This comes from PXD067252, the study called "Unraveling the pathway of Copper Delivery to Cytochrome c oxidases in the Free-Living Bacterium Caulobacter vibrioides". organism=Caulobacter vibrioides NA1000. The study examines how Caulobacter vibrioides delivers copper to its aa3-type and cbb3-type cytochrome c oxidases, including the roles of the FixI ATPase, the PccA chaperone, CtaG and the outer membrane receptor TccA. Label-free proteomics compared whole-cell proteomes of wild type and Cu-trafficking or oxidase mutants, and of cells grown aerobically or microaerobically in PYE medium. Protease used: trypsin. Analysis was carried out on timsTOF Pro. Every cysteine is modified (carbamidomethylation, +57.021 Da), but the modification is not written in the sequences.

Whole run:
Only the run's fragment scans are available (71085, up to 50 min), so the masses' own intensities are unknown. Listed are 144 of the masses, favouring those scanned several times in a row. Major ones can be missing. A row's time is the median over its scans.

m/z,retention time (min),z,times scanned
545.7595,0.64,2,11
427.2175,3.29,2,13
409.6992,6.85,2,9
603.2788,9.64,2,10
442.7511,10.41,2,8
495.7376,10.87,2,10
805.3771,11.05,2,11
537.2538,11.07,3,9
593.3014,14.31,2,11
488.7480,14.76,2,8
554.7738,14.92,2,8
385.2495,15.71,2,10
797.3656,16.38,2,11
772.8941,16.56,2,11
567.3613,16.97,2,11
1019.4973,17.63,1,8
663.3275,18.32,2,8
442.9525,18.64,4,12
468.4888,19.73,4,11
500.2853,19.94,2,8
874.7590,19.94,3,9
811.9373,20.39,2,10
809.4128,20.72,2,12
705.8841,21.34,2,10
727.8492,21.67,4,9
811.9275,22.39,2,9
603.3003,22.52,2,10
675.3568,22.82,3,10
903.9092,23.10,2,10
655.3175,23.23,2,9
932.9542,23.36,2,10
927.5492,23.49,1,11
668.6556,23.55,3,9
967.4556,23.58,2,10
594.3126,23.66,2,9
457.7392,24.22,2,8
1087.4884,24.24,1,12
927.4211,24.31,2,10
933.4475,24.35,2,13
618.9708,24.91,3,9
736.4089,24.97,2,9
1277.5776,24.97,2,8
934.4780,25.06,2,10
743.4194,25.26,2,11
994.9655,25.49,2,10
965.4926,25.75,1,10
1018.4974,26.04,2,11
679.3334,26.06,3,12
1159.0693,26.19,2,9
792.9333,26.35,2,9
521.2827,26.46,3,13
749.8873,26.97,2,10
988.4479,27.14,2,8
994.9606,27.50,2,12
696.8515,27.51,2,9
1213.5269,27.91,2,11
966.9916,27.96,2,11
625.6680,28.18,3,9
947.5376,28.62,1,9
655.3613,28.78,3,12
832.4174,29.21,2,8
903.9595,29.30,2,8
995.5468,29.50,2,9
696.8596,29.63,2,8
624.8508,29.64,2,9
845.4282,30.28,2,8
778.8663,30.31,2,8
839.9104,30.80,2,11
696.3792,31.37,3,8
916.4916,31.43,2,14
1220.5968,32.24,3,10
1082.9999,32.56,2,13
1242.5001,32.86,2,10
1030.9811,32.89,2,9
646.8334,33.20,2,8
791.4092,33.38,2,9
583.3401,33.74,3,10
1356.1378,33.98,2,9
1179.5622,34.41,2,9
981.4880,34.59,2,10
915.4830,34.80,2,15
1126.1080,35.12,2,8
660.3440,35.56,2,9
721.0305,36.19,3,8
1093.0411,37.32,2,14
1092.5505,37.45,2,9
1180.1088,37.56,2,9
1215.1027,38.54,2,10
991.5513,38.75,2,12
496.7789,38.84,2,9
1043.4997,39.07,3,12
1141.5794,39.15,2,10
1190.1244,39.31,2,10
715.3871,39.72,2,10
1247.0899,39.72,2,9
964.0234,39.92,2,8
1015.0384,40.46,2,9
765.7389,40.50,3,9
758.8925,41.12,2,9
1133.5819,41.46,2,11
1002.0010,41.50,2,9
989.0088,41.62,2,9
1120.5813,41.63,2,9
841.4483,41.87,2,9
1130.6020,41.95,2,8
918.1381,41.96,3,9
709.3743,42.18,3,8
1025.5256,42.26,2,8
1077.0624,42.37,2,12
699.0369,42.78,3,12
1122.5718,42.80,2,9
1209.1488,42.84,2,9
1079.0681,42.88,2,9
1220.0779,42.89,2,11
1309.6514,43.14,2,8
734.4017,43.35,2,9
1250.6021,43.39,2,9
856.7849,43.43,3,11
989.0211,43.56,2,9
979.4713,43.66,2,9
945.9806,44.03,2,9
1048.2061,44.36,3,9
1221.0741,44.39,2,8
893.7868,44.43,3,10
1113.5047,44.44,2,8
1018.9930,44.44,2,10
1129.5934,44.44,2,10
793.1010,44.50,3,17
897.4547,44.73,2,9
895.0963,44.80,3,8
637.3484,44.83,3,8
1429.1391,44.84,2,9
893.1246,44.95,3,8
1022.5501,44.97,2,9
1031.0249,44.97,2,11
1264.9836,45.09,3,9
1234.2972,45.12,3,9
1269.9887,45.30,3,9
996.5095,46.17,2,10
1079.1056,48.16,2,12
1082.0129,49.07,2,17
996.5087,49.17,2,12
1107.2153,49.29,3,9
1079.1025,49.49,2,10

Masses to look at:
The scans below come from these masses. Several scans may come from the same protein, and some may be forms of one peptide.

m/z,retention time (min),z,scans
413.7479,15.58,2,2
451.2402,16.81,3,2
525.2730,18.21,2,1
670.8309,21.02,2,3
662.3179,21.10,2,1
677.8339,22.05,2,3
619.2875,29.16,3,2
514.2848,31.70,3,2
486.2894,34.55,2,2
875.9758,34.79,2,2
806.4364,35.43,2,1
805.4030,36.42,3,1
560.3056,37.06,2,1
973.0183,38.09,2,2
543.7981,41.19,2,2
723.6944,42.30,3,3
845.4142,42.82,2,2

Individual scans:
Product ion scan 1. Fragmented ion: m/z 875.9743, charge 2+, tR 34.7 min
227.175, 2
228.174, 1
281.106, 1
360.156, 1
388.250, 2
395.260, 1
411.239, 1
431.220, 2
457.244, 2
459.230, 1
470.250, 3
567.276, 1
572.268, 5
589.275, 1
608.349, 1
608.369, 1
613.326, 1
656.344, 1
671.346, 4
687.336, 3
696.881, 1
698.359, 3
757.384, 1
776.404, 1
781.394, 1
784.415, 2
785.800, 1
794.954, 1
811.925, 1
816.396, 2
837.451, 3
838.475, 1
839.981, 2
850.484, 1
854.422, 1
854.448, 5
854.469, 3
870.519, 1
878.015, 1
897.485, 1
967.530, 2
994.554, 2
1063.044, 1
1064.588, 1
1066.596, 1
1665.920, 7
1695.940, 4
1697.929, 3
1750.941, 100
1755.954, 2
Peak assignments: {"470.250": "y4", "698.359": "y6 +VE", "854.448": "y8 +GV", "967.530": "y9 +I", "776.404": "y15^2", "811.925": "y16^2 +A", "457.244": "b5", "572.268": "b6 +D", "671.346": "b7 +V", "784.415": "b8 +L", "1750.941": "p"}
Top hit: KAEGADVLIGVVETHGR
Probability: 0.90
From: histidine kinase (kdpD, A0A0H3C8H5)

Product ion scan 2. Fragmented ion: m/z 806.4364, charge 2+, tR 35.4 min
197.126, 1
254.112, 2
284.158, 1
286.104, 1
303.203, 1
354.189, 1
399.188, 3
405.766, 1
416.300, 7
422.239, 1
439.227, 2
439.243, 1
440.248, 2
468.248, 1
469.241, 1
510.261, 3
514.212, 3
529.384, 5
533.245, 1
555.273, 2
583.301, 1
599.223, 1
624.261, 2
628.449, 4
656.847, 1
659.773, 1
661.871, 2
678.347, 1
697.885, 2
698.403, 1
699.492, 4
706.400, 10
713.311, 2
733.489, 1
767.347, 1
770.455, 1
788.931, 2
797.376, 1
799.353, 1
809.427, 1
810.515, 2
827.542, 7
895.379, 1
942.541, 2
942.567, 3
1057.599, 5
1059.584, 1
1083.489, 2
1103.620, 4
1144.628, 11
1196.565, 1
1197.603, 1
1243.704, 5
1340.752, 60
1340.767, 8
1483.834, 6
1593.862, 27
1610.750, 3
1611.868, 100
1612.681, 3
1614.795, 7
Peak assignments: {"416.300": "y3 +LKR", "529.384": "y4 +I", "628.449": "y5 +V", "699.492": "y6 +A", "827.542": "y7 +Q", "942.567": "y8 +D", "1057.599": "y9 +D", "1144.628": "y10 +S", "1243.704": "y11 +V", "1340.752": "y12 +P", "706.400": "y13^2 +A", "468.248": "b5", "555.273": "b6 +S", "1083.489": "b11", "1196.565": "b12 +I", "810.515": "y7-17", "405.766": "y7-17^2", "661.871": "y12-18^2", "697.885": "y13-17^2", "254.112": "b3-18", "895.379": "b9-18", "440.248": "a5", "1611.868": "p", "284.158": "PVS internal", "399.188": "PVSD internal", "514.212": "PVSDD internal"}
Top hit: EAAPVSDDQAVILKR
Probability: 0.99
From: Two-component response regulator FixJ (fixJ, A0A0H3C6K9)

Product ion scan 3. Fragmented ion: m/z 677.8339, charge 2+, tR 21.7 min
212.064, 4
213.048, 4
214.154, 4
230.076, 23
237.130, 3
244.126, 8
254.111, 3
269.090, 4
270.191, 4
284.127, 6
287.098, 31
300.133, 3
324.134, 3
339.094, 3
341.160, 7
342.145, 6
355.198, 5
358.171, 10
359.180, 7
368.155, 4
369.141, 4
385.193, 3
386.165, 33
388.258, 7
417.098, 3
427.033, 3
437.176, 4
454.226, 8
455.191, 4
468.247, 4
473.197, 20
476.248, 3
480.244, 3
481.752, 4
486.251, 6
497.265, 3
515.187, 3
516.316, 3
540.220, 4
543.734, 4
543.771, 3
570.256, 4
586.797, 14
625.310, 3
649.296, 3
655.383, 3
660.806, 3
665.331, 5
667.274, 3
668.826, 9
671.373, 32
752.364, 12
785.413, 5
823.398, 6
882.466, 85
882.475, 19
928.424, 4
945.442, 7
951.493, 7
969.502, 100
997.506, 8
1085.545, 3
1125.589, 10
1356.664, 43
Peak assignments: no ion series assigned
Top hit: unknown

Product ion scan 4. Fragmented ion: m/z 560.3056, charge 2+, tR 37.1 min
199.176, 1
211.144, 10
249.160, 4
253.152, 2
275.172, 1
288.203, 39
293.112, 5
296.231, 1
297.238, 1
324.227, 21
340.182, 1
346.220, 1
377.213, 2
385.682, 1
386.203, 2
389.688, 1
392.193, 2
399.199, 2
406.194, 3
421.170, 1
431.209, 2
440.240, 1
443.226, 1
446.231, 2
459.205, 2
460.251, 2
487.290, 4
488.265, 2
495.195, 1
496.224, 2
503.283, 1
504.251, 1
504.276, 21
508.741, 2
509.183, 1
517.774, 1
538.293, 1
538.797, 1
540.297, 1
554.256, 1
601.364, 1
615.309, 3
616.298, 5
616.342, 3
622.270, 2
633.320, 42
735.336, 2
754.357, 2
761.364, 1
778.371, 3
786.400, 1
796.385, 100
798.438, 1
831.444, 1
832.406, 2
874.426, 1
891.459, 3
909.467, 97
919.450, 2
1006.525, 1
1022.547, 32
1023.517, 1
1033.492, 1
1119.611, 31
Peak assignments: {"288.203": "y2 +LR", "504.276": "y4 +TD", "633.320": "y5 +E", "796.385": "y6 +Y", "909.467": "y7 +L", "1022.547": "y8 +L", "211.144": "b2 +PL", "324.227": "b3 +L", "487.290": "b4 +Y", "616.342": "b5 +E", "832.406": "b7 +TD", "386.203": "y3-17", "615.309": "y5-18", "616.298": "y5-17", "778.371": "y6-18", "389.688": "y6-18^2", "891.459": "y7-18", "446.231": "y7-18^2", "296.231": "a3", "293.112": "YE internal", "406.194": "LYE internal", "459.205": "ETDL internal", "509.183": "YETD internal"}
Top hit: PLLYETDLR
Probability: 0.99
From: histidine kinase (CCNA_01846, A0A0H3C988)

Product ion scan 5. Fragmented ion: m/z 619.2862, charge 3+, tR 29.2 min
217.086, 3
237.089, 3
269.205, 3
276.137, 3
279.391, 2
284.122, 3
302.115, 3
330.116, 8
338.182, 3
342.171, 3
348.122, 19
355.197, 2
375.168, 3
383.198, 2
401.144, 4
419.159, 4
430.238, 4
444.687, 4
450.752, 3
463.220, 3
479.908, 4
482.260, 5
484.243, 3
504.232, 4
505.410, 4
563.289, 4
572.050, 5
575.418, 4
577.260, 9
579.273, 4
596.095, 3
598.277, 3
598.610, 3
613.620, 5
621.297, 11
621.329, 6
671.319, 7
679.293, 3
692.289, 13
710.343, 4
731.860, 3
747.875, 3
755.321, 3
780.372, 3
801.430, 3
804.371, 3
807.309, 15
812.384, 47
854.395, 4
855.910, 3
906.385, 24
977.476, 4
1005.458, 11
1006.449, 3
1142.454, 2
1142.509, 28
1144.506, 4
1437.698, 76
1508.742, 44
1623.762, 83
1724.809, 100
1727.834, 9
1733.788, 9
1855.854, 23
Peak assignments: {"577.260": "y5", "692.289": "y6 +D", "807.309": "y7 +D", "906.385": "y8 +V", "1005.458": "y9 +V", "1142.509": "y10 +H", "621.297": "y11^2 +V", "1437.698": "y13 +PV", "1508.742": "y14 +A", "1623.762": "y15 +D", "812.384": "y15^2", "1724.809": "y16 +T", "348.122": "b3 +MTD", "419.159": "b4 +A", "444.687": "y8-18^2", "710.343": "y13-18^2", "854.395": "y16-17^2", "330.116": "b3-18", "401.144": "b4-18", "613.620": "p-17^3", "1855.854": "p", "284.122": "DAP internal"}
Top hit: MTDAPVVHVVDDDESAR
Probability: 0.99
From: Two-component response regulator FixJ (fixJ, A0A0H3C6K9)

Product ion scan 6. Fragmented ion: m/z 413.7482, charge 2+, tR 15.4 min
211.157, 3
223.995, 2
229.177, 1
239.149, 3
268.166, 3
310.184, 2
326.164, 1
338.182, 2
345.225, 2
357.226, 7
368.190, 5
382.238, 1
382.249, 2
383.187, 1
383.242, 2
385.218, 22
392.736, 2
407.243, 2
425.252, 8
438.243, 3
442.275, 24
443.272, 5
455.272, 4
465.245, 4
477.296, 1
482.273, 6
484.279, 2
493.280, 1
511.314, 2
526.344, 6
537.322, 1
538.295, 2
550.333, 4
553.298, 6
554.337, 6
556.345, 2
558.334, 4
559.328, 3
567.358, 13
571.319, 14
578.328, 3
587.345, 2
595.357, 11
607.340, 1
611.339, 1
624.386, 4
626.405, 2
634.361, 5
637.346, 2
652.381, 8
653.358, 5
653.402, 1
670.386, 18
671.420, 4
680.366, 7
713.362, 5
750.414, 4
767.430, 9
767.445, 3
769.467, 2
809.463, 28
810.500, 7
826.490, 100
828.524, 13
Peak assignments: {"345.225": "y3 +LGR", "442.275": "y4 +P", "571.319": "y5 +E", "670.386": "y6 +V", "385.218": "b3 +RVE", "482.273": "b4 +P", "595.357": "b5 +L", "652.381": "b6 +G", "425.252": "y4-17", "653.358": "y6-17", "239.149": "b2-17", "368.190": "b3-17", "465.245": "b4-17", "578.328": "b5-17", "634.361": "b6-18", "357.226": "a3", "567.358": "a5", "624.386": "a6", "826.490": "p", "268.166": "PLG internal"}
Top hit: RVEPLGR
Probability: 0.99
From: histidine kinase (CCNA_01846, A0A0H3C988)
Further peaks fit a co-eluting peptide: RLGQVVR (2+, m/z 414.26): b4 455.272, b5 554.337, y5 558.334, y6 671.420

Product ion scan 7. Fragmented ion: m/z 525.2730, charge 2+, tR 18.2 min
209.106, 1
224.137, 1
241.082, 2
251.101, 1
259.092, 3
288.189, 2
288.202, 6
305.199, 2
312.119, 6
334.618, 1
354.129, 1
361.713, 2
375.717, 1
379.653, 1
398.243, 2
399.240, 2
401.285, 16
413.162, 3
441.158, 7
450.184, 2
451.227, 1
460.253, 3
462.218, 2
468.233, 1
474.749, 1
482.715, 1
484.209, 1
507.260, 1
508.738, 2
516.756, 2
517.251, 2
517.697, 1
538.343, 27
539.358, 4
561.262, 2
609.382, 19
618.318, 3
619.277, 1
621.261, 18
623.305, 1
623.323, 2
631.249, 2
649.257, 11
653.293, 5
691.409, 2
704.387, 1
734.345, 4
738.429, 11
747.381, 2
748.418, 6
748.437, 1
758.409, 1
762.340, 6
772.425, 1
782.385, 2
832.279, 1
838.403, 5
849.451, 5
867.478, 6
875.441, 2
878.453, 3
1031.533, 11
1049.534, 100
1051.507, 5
Peak assignments: {"288.202": "y2 +IR", "401.285": "y3 +I", "538.343": "y4 +H", "609.382": "y5 +A", "305.199": "y5^2", "738.429": "y6 +E", "867.478": "y7 +E", "312.119": "b3 +(pyro)-EAE", "441.158": "b4 +E", "649.257": "b6 +AH", "762.340": "b7 +I", "875.441": "b8 +I", "849.451": "y7-18", "631.249": "b6-18", "621.261": "a6", "734.345": "a7", "516.756": "p-17^2", "1049.534": "p", "451.227": "EAHI internal"}
Top hit: (pyro)-EAEEAHIIR
Probability: 0.70
From: histidine kinase (CCNA_01846, A0A0H3C988), if the peptide is right

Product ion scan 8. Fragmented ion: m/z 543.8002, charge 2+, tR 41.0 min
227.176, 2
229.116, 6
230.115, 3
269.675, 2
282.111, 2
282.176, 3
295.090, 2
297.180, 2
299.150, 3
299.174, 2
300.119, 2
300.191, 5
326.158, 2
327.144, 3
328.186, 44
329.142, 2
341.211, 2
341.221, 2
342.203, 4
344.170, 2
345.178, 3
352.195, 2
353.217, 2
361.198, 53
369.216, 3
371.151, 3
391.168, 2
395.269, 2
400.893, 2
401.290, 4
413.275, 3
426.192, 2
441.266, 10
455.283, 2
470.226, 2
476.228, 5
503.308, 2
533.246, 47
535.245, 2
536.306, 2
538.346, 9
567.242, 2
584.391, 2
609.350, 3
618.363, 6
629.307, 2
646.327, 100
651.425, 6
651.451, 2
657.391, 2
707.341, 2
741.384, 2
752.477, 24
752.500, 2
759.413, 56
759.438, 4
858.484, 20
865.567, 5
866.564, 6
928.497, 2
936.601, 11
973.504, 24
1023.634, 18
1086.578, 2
Peak assignments: {"361.198": "y2 +WR", "476.228": "y3 +D", "533.246": "y4 +G", "646.327": "y5 +L", "759.413": "y6 +I", "858.484": "y7 +V", "973.504": "y8 +D", "229.116": "b2 +LD", "328.186": "b3 +V", "441.266": "b4 +I", "344.170": "y2-17", "629.307": "y5-17", "300.191": "a3", "413.275": "a4", "227.176": "IL internal"}
Top hit: LDVILGDWR
Probability: 0.99
From: histidine kinase (CCNA_01846, A0A0H3C988)

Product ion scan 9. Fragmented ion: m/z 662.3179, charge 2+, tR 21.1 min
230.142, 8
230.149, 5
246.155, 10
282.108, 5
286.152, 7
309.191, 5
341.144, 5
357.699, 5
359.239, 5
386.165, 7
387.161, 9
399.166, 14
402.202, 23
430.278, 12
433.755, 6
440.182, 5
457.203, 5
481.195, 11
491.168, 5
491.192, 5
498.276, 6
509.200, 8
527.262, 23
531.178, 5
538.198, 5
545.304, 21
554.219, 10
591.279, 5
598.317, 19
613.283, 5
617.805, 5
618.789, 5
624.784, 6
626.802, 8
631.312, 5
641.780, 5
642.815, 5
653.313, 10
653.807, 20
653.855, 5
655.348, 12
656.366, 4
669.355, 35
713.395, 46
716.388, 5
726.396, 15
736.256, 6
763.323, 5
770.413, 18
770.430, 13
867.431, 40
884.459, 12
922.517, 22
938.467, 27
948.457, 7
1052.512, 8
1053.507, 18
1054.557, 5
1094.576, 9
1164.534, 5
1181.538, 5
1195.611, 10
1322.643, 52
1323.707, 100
Peak assignments: {"246.155": "y2 +AR", "359.239": "y3 +I", "430.278": "y4 +A", "545.304": "y5 +D", "713.395": "y7 +PA", "770.413": "y8 +G", "867.431": "y9 +N(-nh3)", "938.467": "y10 +A", "1052.512": "y11 +N", "591.279": "y12^2 +E", "626.802": "y13^2 +A", "386.165": "b4", "457.203": "b5 +A", "554.219": "b6 +N(-nh3)", "1164.534": "y12-17", "653.313": "p-18^2", "653.807": "p-17^2", "341.144": "GPAD internal"}
Top hit: AAENAN(-nh3)GPADAIAR
Probability: 0.75
From: histidine kinase (CCNA_01846, A0A0H3C988), if the peptide is right

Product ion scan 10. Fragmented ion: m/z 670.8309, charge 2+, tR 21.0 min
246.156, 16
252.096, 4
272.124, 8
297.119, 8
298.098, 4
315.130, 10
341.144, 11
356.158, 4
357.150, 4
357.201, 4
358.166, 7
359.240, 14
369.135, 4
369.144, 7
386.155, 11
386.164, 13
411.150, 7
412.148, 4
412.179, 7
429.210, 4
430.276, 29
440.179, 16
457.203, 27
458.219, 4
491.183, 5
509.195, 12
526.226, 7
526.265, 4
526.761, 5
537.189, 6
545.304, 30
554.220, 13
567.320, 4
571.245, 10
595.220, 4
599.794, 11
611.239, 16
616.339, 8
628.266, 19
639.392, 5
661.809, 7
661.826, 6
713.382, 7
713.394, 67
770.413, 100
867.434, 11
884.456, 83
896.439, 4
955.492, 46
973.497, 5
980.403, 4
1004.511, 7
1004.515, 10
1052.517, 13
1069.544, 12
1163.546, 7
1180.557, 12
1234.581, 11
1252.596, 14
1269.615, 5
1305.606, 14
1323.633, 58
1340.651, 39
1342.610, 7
Peak assignments: {"246.156": "y2 +AR", "359.240": "y3 +I", "430.276": "y4 +A", "545.304": "y5 +D", "616.339": "y6 +A", "713.394": "y7 +P", "357.201": "y7^2", "770.413": "y8 +G", "884.456": "y9 +N", "955.492": "y10 +A", "1069.544": "y11 +N", "599.794": "y12^2 +E", "1269.615": "y13 +A", "272.124": "b3 +AAE", "386.164": "b4 +N", "457.203": "b5 +A", "571.245": "b6 +N", "628.266": "b7 +G", "867.434": "y9-17", "1052.517": "y11-17", "526.265": "y11-18^2", "526.761": "y11-17^2", "1252.596": "y13-17", "369.144": "b4-17", "440.179": "b5-17", "554.220": "b6-17", "611.239": "b7-17", "429.210": "a5", "661.826": "p-18^2", "1340.651": "p", "297.119": "AEN-18 internal", "315.130": "AEN internal", "341.144": "GPAD internal", "357.150": "NANG internal"}
Top hit: AAENANGPADAIAR
Probability: 0.99
From: histidine kinase (CCNA_01846, A0A0H3C988)

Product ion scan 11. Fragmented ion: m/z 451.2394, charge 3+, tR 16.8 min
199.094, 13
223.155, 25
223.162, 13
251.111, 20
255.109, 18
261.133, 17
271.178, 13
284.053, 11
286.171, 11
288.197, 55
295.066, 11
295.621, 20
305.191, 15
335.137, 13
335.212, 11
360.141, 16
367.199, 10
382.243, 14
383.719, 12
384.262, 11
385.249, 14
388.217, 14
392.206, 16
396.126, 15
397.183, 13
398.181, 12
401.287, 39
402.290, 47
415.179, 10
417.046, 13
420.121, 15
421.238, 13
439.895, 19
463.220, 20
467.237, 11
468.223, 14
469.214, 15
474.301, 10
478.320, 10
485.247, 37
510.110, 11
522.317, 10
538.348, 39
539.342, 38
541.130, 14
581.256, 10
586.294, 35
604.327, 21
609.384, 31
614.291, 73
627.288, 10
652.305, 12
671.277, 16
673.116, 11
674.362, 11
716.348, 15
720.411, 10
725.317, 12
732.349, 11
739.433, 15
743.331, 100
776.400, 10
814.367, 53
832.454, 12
Peak assignments: {"401.287": "y3 +IIR", "538.348": "y4 +H", "609.384": "y5 +A", "305.191": "y5^2", "485.247": "b4", "614.291": "b5 +E", "743.331": "b6 +E", "814.367": "b7 +A", "271.178": "y2-17", "384.262": "y3-17", "720.411": "y6-18", "397.183": "b3-17", "199.094": "b3-17^2", "467.237": "b4-18", "468.223": "b4-17", "725.317": "b6-18", "586.294": "a5"}
Top hit: QREAEEAHIIR
Probability: 0.99
From: histidine kinase (CCNA_01846, A0A0H3C988)

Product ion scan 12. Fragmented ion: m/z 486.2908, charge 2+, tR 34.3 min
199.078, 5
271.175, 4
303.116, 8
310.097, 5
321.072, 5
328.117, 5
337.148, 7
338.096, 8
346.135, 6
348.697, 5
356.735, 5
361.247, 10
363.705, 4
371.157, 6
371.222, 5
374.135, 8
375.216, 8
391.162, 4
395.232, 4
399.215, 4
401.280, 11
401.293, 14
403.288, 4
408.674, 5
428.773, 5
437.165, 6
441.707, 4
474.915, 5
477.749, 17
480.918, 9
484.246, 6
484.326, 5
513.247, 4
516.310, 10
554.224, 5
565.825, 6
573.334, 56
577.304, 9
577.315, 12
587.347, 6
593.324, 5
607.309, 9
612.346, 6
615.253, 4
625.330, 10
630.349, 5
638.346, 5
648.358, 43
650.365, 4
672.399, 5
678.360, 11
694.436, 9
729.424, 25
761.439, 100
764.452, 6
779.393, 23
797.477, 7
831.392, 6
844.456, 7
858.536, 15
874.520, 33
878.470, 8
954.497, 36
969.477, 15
Peak assignments: {"361.247": "y3 +TLK", "577.315": "y5 +ES", "648.358": "y6 +A", "761.439": "y7 +I", "874.520": "y8 +I", "630.349": "y6-18", "593.324": "b6-18"}
Top hit: PIIAESTLK
Probability: 0.99
From: histidine kinase (CCNA_01846, A0A0H3C988)

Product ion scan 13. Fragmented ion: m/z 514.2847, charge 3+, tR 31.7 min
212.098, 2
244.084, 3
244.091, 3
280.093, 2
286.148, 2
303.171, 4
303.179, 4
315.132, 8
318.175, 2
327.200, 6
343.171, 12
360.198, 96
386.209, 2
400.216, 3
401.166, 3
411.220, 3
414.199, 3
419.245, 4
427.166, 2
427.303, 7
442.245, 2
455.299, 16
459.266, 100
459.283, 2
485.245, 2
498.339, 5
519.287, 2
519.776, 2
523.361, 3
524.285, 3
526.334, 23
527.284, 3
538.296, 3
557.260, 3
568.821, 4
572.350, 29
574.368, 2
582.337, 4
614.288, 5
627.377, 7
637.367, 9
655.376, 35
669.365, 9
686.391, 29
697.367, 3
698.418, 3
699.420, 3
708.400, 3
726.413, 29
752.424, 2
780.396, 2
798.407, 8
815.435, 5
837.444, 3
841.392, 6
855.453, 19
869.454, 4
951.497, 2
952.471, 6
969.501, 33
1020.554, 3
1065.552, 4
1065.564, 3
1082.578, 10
Peak assignments: {"303.179": "y3 +GAR", "360.198": "y4 +G", "459.266": "y5 +V", "572.350": "y6 +L", "686.391": "y7 +N", "815.435": "y8 +E", "455.299": "b5", "526.334": "b6 +A", "655.376": "b7 +E", "726.413": "b8 +A", "855.453": "b9 +E", "969.501": "b10 +N", "1082.578": "b11 +L", "286.148": "y3-17", "343.171": "y4-17", "442.245": "y5-17", "669.365": "y7-17", "798.407": "y8-17", "869.454": "y9-17", "637.367": "b7-18", "708.400": "b8-18", "837.444": "b9-18", "951.497": "b10-18", "952.471": "b10-17", "1065.552": "b11-17", "427.303": "a5", "498.339": "a6", "627.377": "a7", "698.418": "a8", "244.091": "EN internal", "327.200": "NLV internal", "401.166": "AEAE internal"}
Top hit: KLGGVAEAENLVGGAR
Probability: 0.99
From: histidine kinase (CCNA_01846, A0A0H3C988)

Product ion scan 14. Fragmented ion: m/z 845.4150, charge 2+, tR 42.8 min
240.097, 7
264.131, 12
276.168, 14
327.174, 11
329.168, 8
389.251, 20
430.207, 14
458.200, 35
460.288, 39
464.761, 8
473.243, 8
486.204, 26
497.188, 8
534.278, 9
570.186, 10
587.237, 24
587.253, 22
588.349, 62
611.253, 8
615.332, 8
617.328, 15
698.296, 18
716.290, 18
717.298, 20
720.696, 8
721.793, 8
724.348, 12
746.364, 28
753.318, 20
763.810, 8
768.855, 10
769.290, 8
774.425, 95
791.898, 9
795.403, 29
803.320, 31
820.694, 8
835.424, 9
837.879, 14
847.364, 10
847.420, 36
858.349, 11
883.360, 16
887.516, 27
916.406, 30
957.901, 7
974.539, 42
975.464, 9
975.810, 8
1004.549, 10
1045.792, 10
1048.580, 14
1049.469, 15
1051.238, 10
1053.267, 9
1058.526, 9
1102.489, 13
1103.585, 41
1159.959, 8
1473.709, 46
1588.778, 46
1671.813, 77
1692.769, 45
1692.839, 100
Peak assignments: {"276.168": "y2 +TR", "389.251": "y3 +I", "460.288": "y4 +A", "588.349": "y5 +Q", "774.425": "y6 +W", "887.516": "y7 +L", "974.539": "y8 +S", "1103.585": "y9 +E", "746.364": "y12^2 +QME", "1588.778": "y13 +P", "458.200": "b4", "587.253": "b5 +E", "716.290": "b6 +E", "803.320": "b7 +S", "916.406": "b8 +L", "1102.489": "b9 +W", "1473.709": "y12-18", "486.204": "PQME internal"}
Top hit: TPQMEESLWQAITR
Probability: 0.99
From: Methylenetetrahydrofolate reductase (CCNA_02224, A0A0H3C9A8)

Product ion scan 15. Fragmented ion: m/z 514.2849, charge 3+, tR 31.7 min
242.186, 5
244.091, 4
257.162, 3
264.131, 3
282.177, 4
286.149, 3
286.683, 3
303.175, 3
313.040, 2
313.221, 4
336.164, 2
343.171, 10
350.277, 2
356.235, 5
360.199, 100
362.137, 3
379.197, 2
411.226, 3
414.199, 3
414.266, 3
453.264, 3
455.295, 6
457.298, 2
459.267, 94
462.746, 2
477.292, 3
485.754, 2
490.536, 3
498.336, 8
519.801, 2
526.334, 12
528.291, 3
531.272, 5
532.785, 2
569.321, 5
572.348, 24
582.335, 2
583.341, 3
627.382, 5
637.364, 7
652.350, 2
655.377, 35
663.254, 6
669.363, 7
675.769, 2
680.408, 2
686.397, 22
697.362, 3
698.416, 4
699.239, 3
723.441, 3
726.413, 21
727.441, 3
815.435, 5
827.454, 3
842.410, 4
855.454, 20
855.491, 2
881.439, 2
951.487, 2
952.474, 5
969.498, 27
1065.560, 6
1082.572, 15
The same precursor as scan 13 and at about the same time. The peaks in common include that scan's b10, b11, y3, y4, y5, y6, y7 and y8.
Peak assignments: {"303.175": "y3 +GAR", "360.199": "y4 +G", "459.267": "y5 +V", "572.348": "y6 +L", "286.683": "y6^2", "686.397": "y7 +N", "815.435": "y8 +E", "242.186": "b2 +KL", "455.295": "b5 +GGV", "526.334": "b6 +A", "655.377": "b7 +E", "726.413": "b8 +A", "855.454": "b9 +E", "969.498": "b10 +N", "1082.572": "b11 +L", "286.149": "y3-17", "343.171": "y4-17", "669.363": "y7-17", "282.177": "b3-17", "637.364": "b7-18", "951.487": "b10-18", "952.474": "b10-17", "1065.560": "b11-17", "532.785": "b11-18^2", "498.336": "a6", "627.382": "a7", "698.416": "a8", "244.091": "EN internal"}
Top hit: KLGGVAEAENLVGGAR
Probability: 0.99
From: histidine kinase (CCNA_01846, A0A0H3C988)

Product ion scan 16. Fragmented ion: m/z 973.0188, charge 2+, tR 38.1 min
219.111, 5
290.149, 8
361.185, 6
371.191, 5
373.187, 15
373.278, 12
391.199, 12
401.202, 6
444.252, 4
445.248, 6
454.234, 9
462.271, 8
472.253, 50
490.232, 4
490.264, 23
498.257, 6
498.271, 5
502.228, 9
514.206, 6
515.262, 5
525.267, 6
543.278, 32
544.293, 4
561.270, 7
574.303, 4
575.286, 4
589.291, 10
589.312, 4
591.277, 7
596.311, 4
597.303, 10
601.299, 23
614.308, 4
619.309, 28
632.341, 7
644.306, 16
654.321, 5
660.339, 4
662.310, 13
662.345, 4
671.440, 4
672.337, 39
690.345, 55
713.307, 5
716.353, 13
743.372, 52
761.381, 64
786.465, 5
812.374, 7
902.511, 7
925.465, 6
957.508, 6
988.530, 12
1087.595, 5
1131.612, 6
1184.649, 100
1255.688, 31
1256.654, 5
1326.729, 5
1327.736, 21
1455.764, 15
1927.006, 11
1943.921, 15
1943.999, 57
Peak assignments: {"373.278": "y3 +ILK", "671.440": "y6 +QAV", "786.465": "y7 +D", "988.530": "y9 +SD", "1087.595": "y10 +V", "544.293": "y10^2", "1184.649": "y11 +P", "1255.688": "y12 +A", "1326.729": "y13 +A", "1455.764": "y14 +E", "219.111": "b2 +AF", "290.149": "b3 +A", "391.199": "b4 +T", "490.264": "b5 +V", "619.309": "b6 +E", "690.345": "b7 +A", "761.381": "b8 +A", "957.508": "b10 +PV", "373.187": "b4-18", "472.253": "b5-18", "601.299": "b6-18", "672.337": "b7-18", "743.372": "b8-18", "462.271": "a5", "662.345": "a7", "371.191": "VEAA internal", "401.202": "ATVE internal"}
Top hit: AFATVEAAPVSDDQAVILK
Probability: 0.99
From: Two-component response regulator FixJ (fixJ, A0A0H3C6K9)

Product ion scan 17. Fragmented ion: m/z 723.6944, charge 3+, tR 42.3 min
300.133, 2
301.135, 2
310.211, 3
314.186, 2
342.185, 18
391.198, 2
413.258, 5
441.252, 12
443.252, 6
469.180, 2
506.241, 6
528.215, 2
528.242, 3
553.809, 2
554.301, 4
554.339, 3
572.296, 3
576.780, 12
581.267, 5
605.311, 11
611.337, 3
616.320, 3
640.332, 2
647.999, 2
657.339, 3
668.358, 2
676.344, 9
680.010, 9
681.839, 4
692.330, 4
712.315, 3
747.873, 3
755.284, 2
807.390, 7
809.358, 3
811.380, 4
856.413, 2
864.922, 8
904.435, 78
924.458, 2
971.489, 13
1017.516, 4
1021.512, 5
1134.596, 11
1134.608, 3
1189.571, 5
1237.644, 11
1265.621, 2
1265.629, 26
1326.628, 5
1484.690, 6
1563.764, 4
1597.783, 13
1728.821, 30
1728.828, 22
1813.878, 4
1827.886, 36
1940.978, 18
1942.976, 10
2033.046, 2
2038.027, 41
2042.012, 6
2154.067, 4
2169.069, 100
Peak assignments: {"506.241": "y4", "605.311": "y5 +V", "676.344": "y6 +A", "807.390": "y7 +M", "904.435": "y8 +P", "1017.516": "y9 +I", "1189.571": "y11 +GD", "1326.628": "y12 +H", "692.330": "y13^2 +G", "1484.690": "y14 +T", "1597.783": "y15 +I", "1728.821": "y16 +M", "864.922": "y16^2", "1827.886": "y17 +V", "1940.978": "y18 +I", "2038.027": "y19 +P", "680.010": "y19^3", "342.185": "b3 +MPI", "441.252": "b4 +V", "572.296": "b5 +M", "576.780": "b11^2", "1265.629": "b12 +I", "681.839": "b13^2 +P", "856.413": "y16-17^2", "314.186": "a3", "413.258": "a4", "1237.644": "a12", "2169.069": "p", "310.211": "PIV internal", "554.339": "PIVMI internal"}
Top hit: MPIVMITGHGDIPMAVEAMR
Probability: 0.99
From: Two-component response regulator FixJ (fixJ, A0A0H3C6K9)

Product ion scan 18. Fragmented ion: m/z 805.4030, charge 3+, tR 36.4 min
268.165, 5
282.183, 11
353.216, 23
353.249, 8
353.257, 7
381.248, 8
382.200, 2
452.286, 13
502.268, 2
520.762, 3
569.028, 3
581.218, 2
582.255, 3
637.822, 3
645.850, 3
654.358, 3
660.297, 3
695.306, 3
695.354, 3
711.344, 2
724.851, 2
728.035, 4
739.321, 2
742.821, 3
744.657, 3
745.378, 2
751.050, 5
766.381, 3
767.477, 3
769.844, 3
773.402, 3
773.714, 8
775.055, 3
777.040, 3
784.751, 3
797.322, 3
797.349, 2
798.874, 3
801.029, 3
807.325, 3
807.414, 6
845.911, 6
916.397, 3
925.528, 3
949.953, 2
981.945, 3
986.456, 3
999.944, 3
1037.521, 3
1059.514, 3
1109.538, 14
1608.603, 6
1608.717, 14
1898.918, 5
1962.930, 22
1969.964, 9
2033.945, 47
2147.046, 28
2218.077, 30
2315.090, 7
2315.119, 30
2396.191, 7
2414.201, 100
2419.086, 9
Peak assignments: {"382.200": "y6^2", "724.851": "y12^2", "845.911": "y14^2 +EL", "1962.930": "y17 +SNA", "981.945": "y17^2", "2033.945": "y18 +A", "2147.046": "y19 +I", "2218.077": "y20 +A", "1109.538": "y20^2", "2315.119": "y21 +P", "268.165": "b3 +VPA", "381.248": "b4 +I", "452.286": "b5 +A", "745.378": "y6-18", "1898.918": "y17-64", "1969.964": "y18-64", "353.257": "a4", "2414.201": "p", "282.183": "PAI internal", "353.216": "PAIA internal"}
Top hit: VPAIASNAELAQELEDM(ox)RGEVR
Probability: 0.90
From: histidine kinase (CCNA_01846, A0A0H3C988)

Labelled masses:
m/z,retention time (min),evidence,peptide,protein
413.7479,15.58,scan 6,RVEPLGR,histidine kinase (A0A0H3C988)
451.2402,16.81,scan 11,QREAEEAHIIR,histidine kinase (A0A0H3C988)
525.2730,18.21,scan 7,(pyro)-EAEEAHIIR (uncertain),"histidine kinase (A0A0H3C988), if the peptide is right"
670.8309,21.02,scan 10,AAENANGPADAIAR,histidine kinase (A0A0H3C988)
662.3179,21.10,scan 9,AAENAN(-nh3)GPADAIAR (uncertain),"histidine kinase (A0A0H3C988), if the peptide is right"
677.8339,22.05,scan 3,unassigned,-
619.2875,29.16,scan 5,MTDAPVVHVVDDDESAR,fixJ
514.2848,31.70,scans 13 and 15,KLGGVAEAENLVGGAR,histidine kinase (A0A0H3C988)
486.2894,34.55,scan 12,PIIAESTLK,histidine kinase (A0A0H3C988)
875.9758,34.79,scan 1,KAEGADVLIGVVETHGR,kdpD
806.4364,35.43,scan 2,EAAPVSDDQAVILKR,fixJ
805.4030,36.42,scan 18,VPAIASNAELAQELEDM(ox)RGEVR,histidine kinase (A0A0H3C988)
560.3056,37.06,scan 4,PLLYETDLR,histidine kinase (A0A0H3C988)
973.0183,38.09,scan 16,AFATVEAAPVSDDQAVILK,fixJ
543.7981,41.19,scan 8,LDVILGDWR,histidine kinase (A0A0H3C988)
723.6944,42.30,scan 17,MPIVMITGHGDIPMAVEAMR,fixJ
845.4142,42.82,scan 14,TPQMEESLWQAITR,Methylenetetrahydrofolate reductase (A0A0H3C9A8)

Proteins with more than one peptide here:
- Scans 2, 5, 16 and 17: 4 peptides of Two-component response regulator FixJ (fixJ, A0A0H3C6K9). These scans cover residues 1-17, 77-96 and 119-138 of its 202 residues.
- Scans 4, 6, 8, 10, 11, 12, 13, 15 and 18: 8 peptides of histidine kinase (CCNA_01846, A0A0H3C988). These scans cover residues 21-34, 91-97, 218-228, 247-255, 257-278, 323-331, 335-343 and 417-432 of its 448 residues. Scans 7 and 9 may belong here too.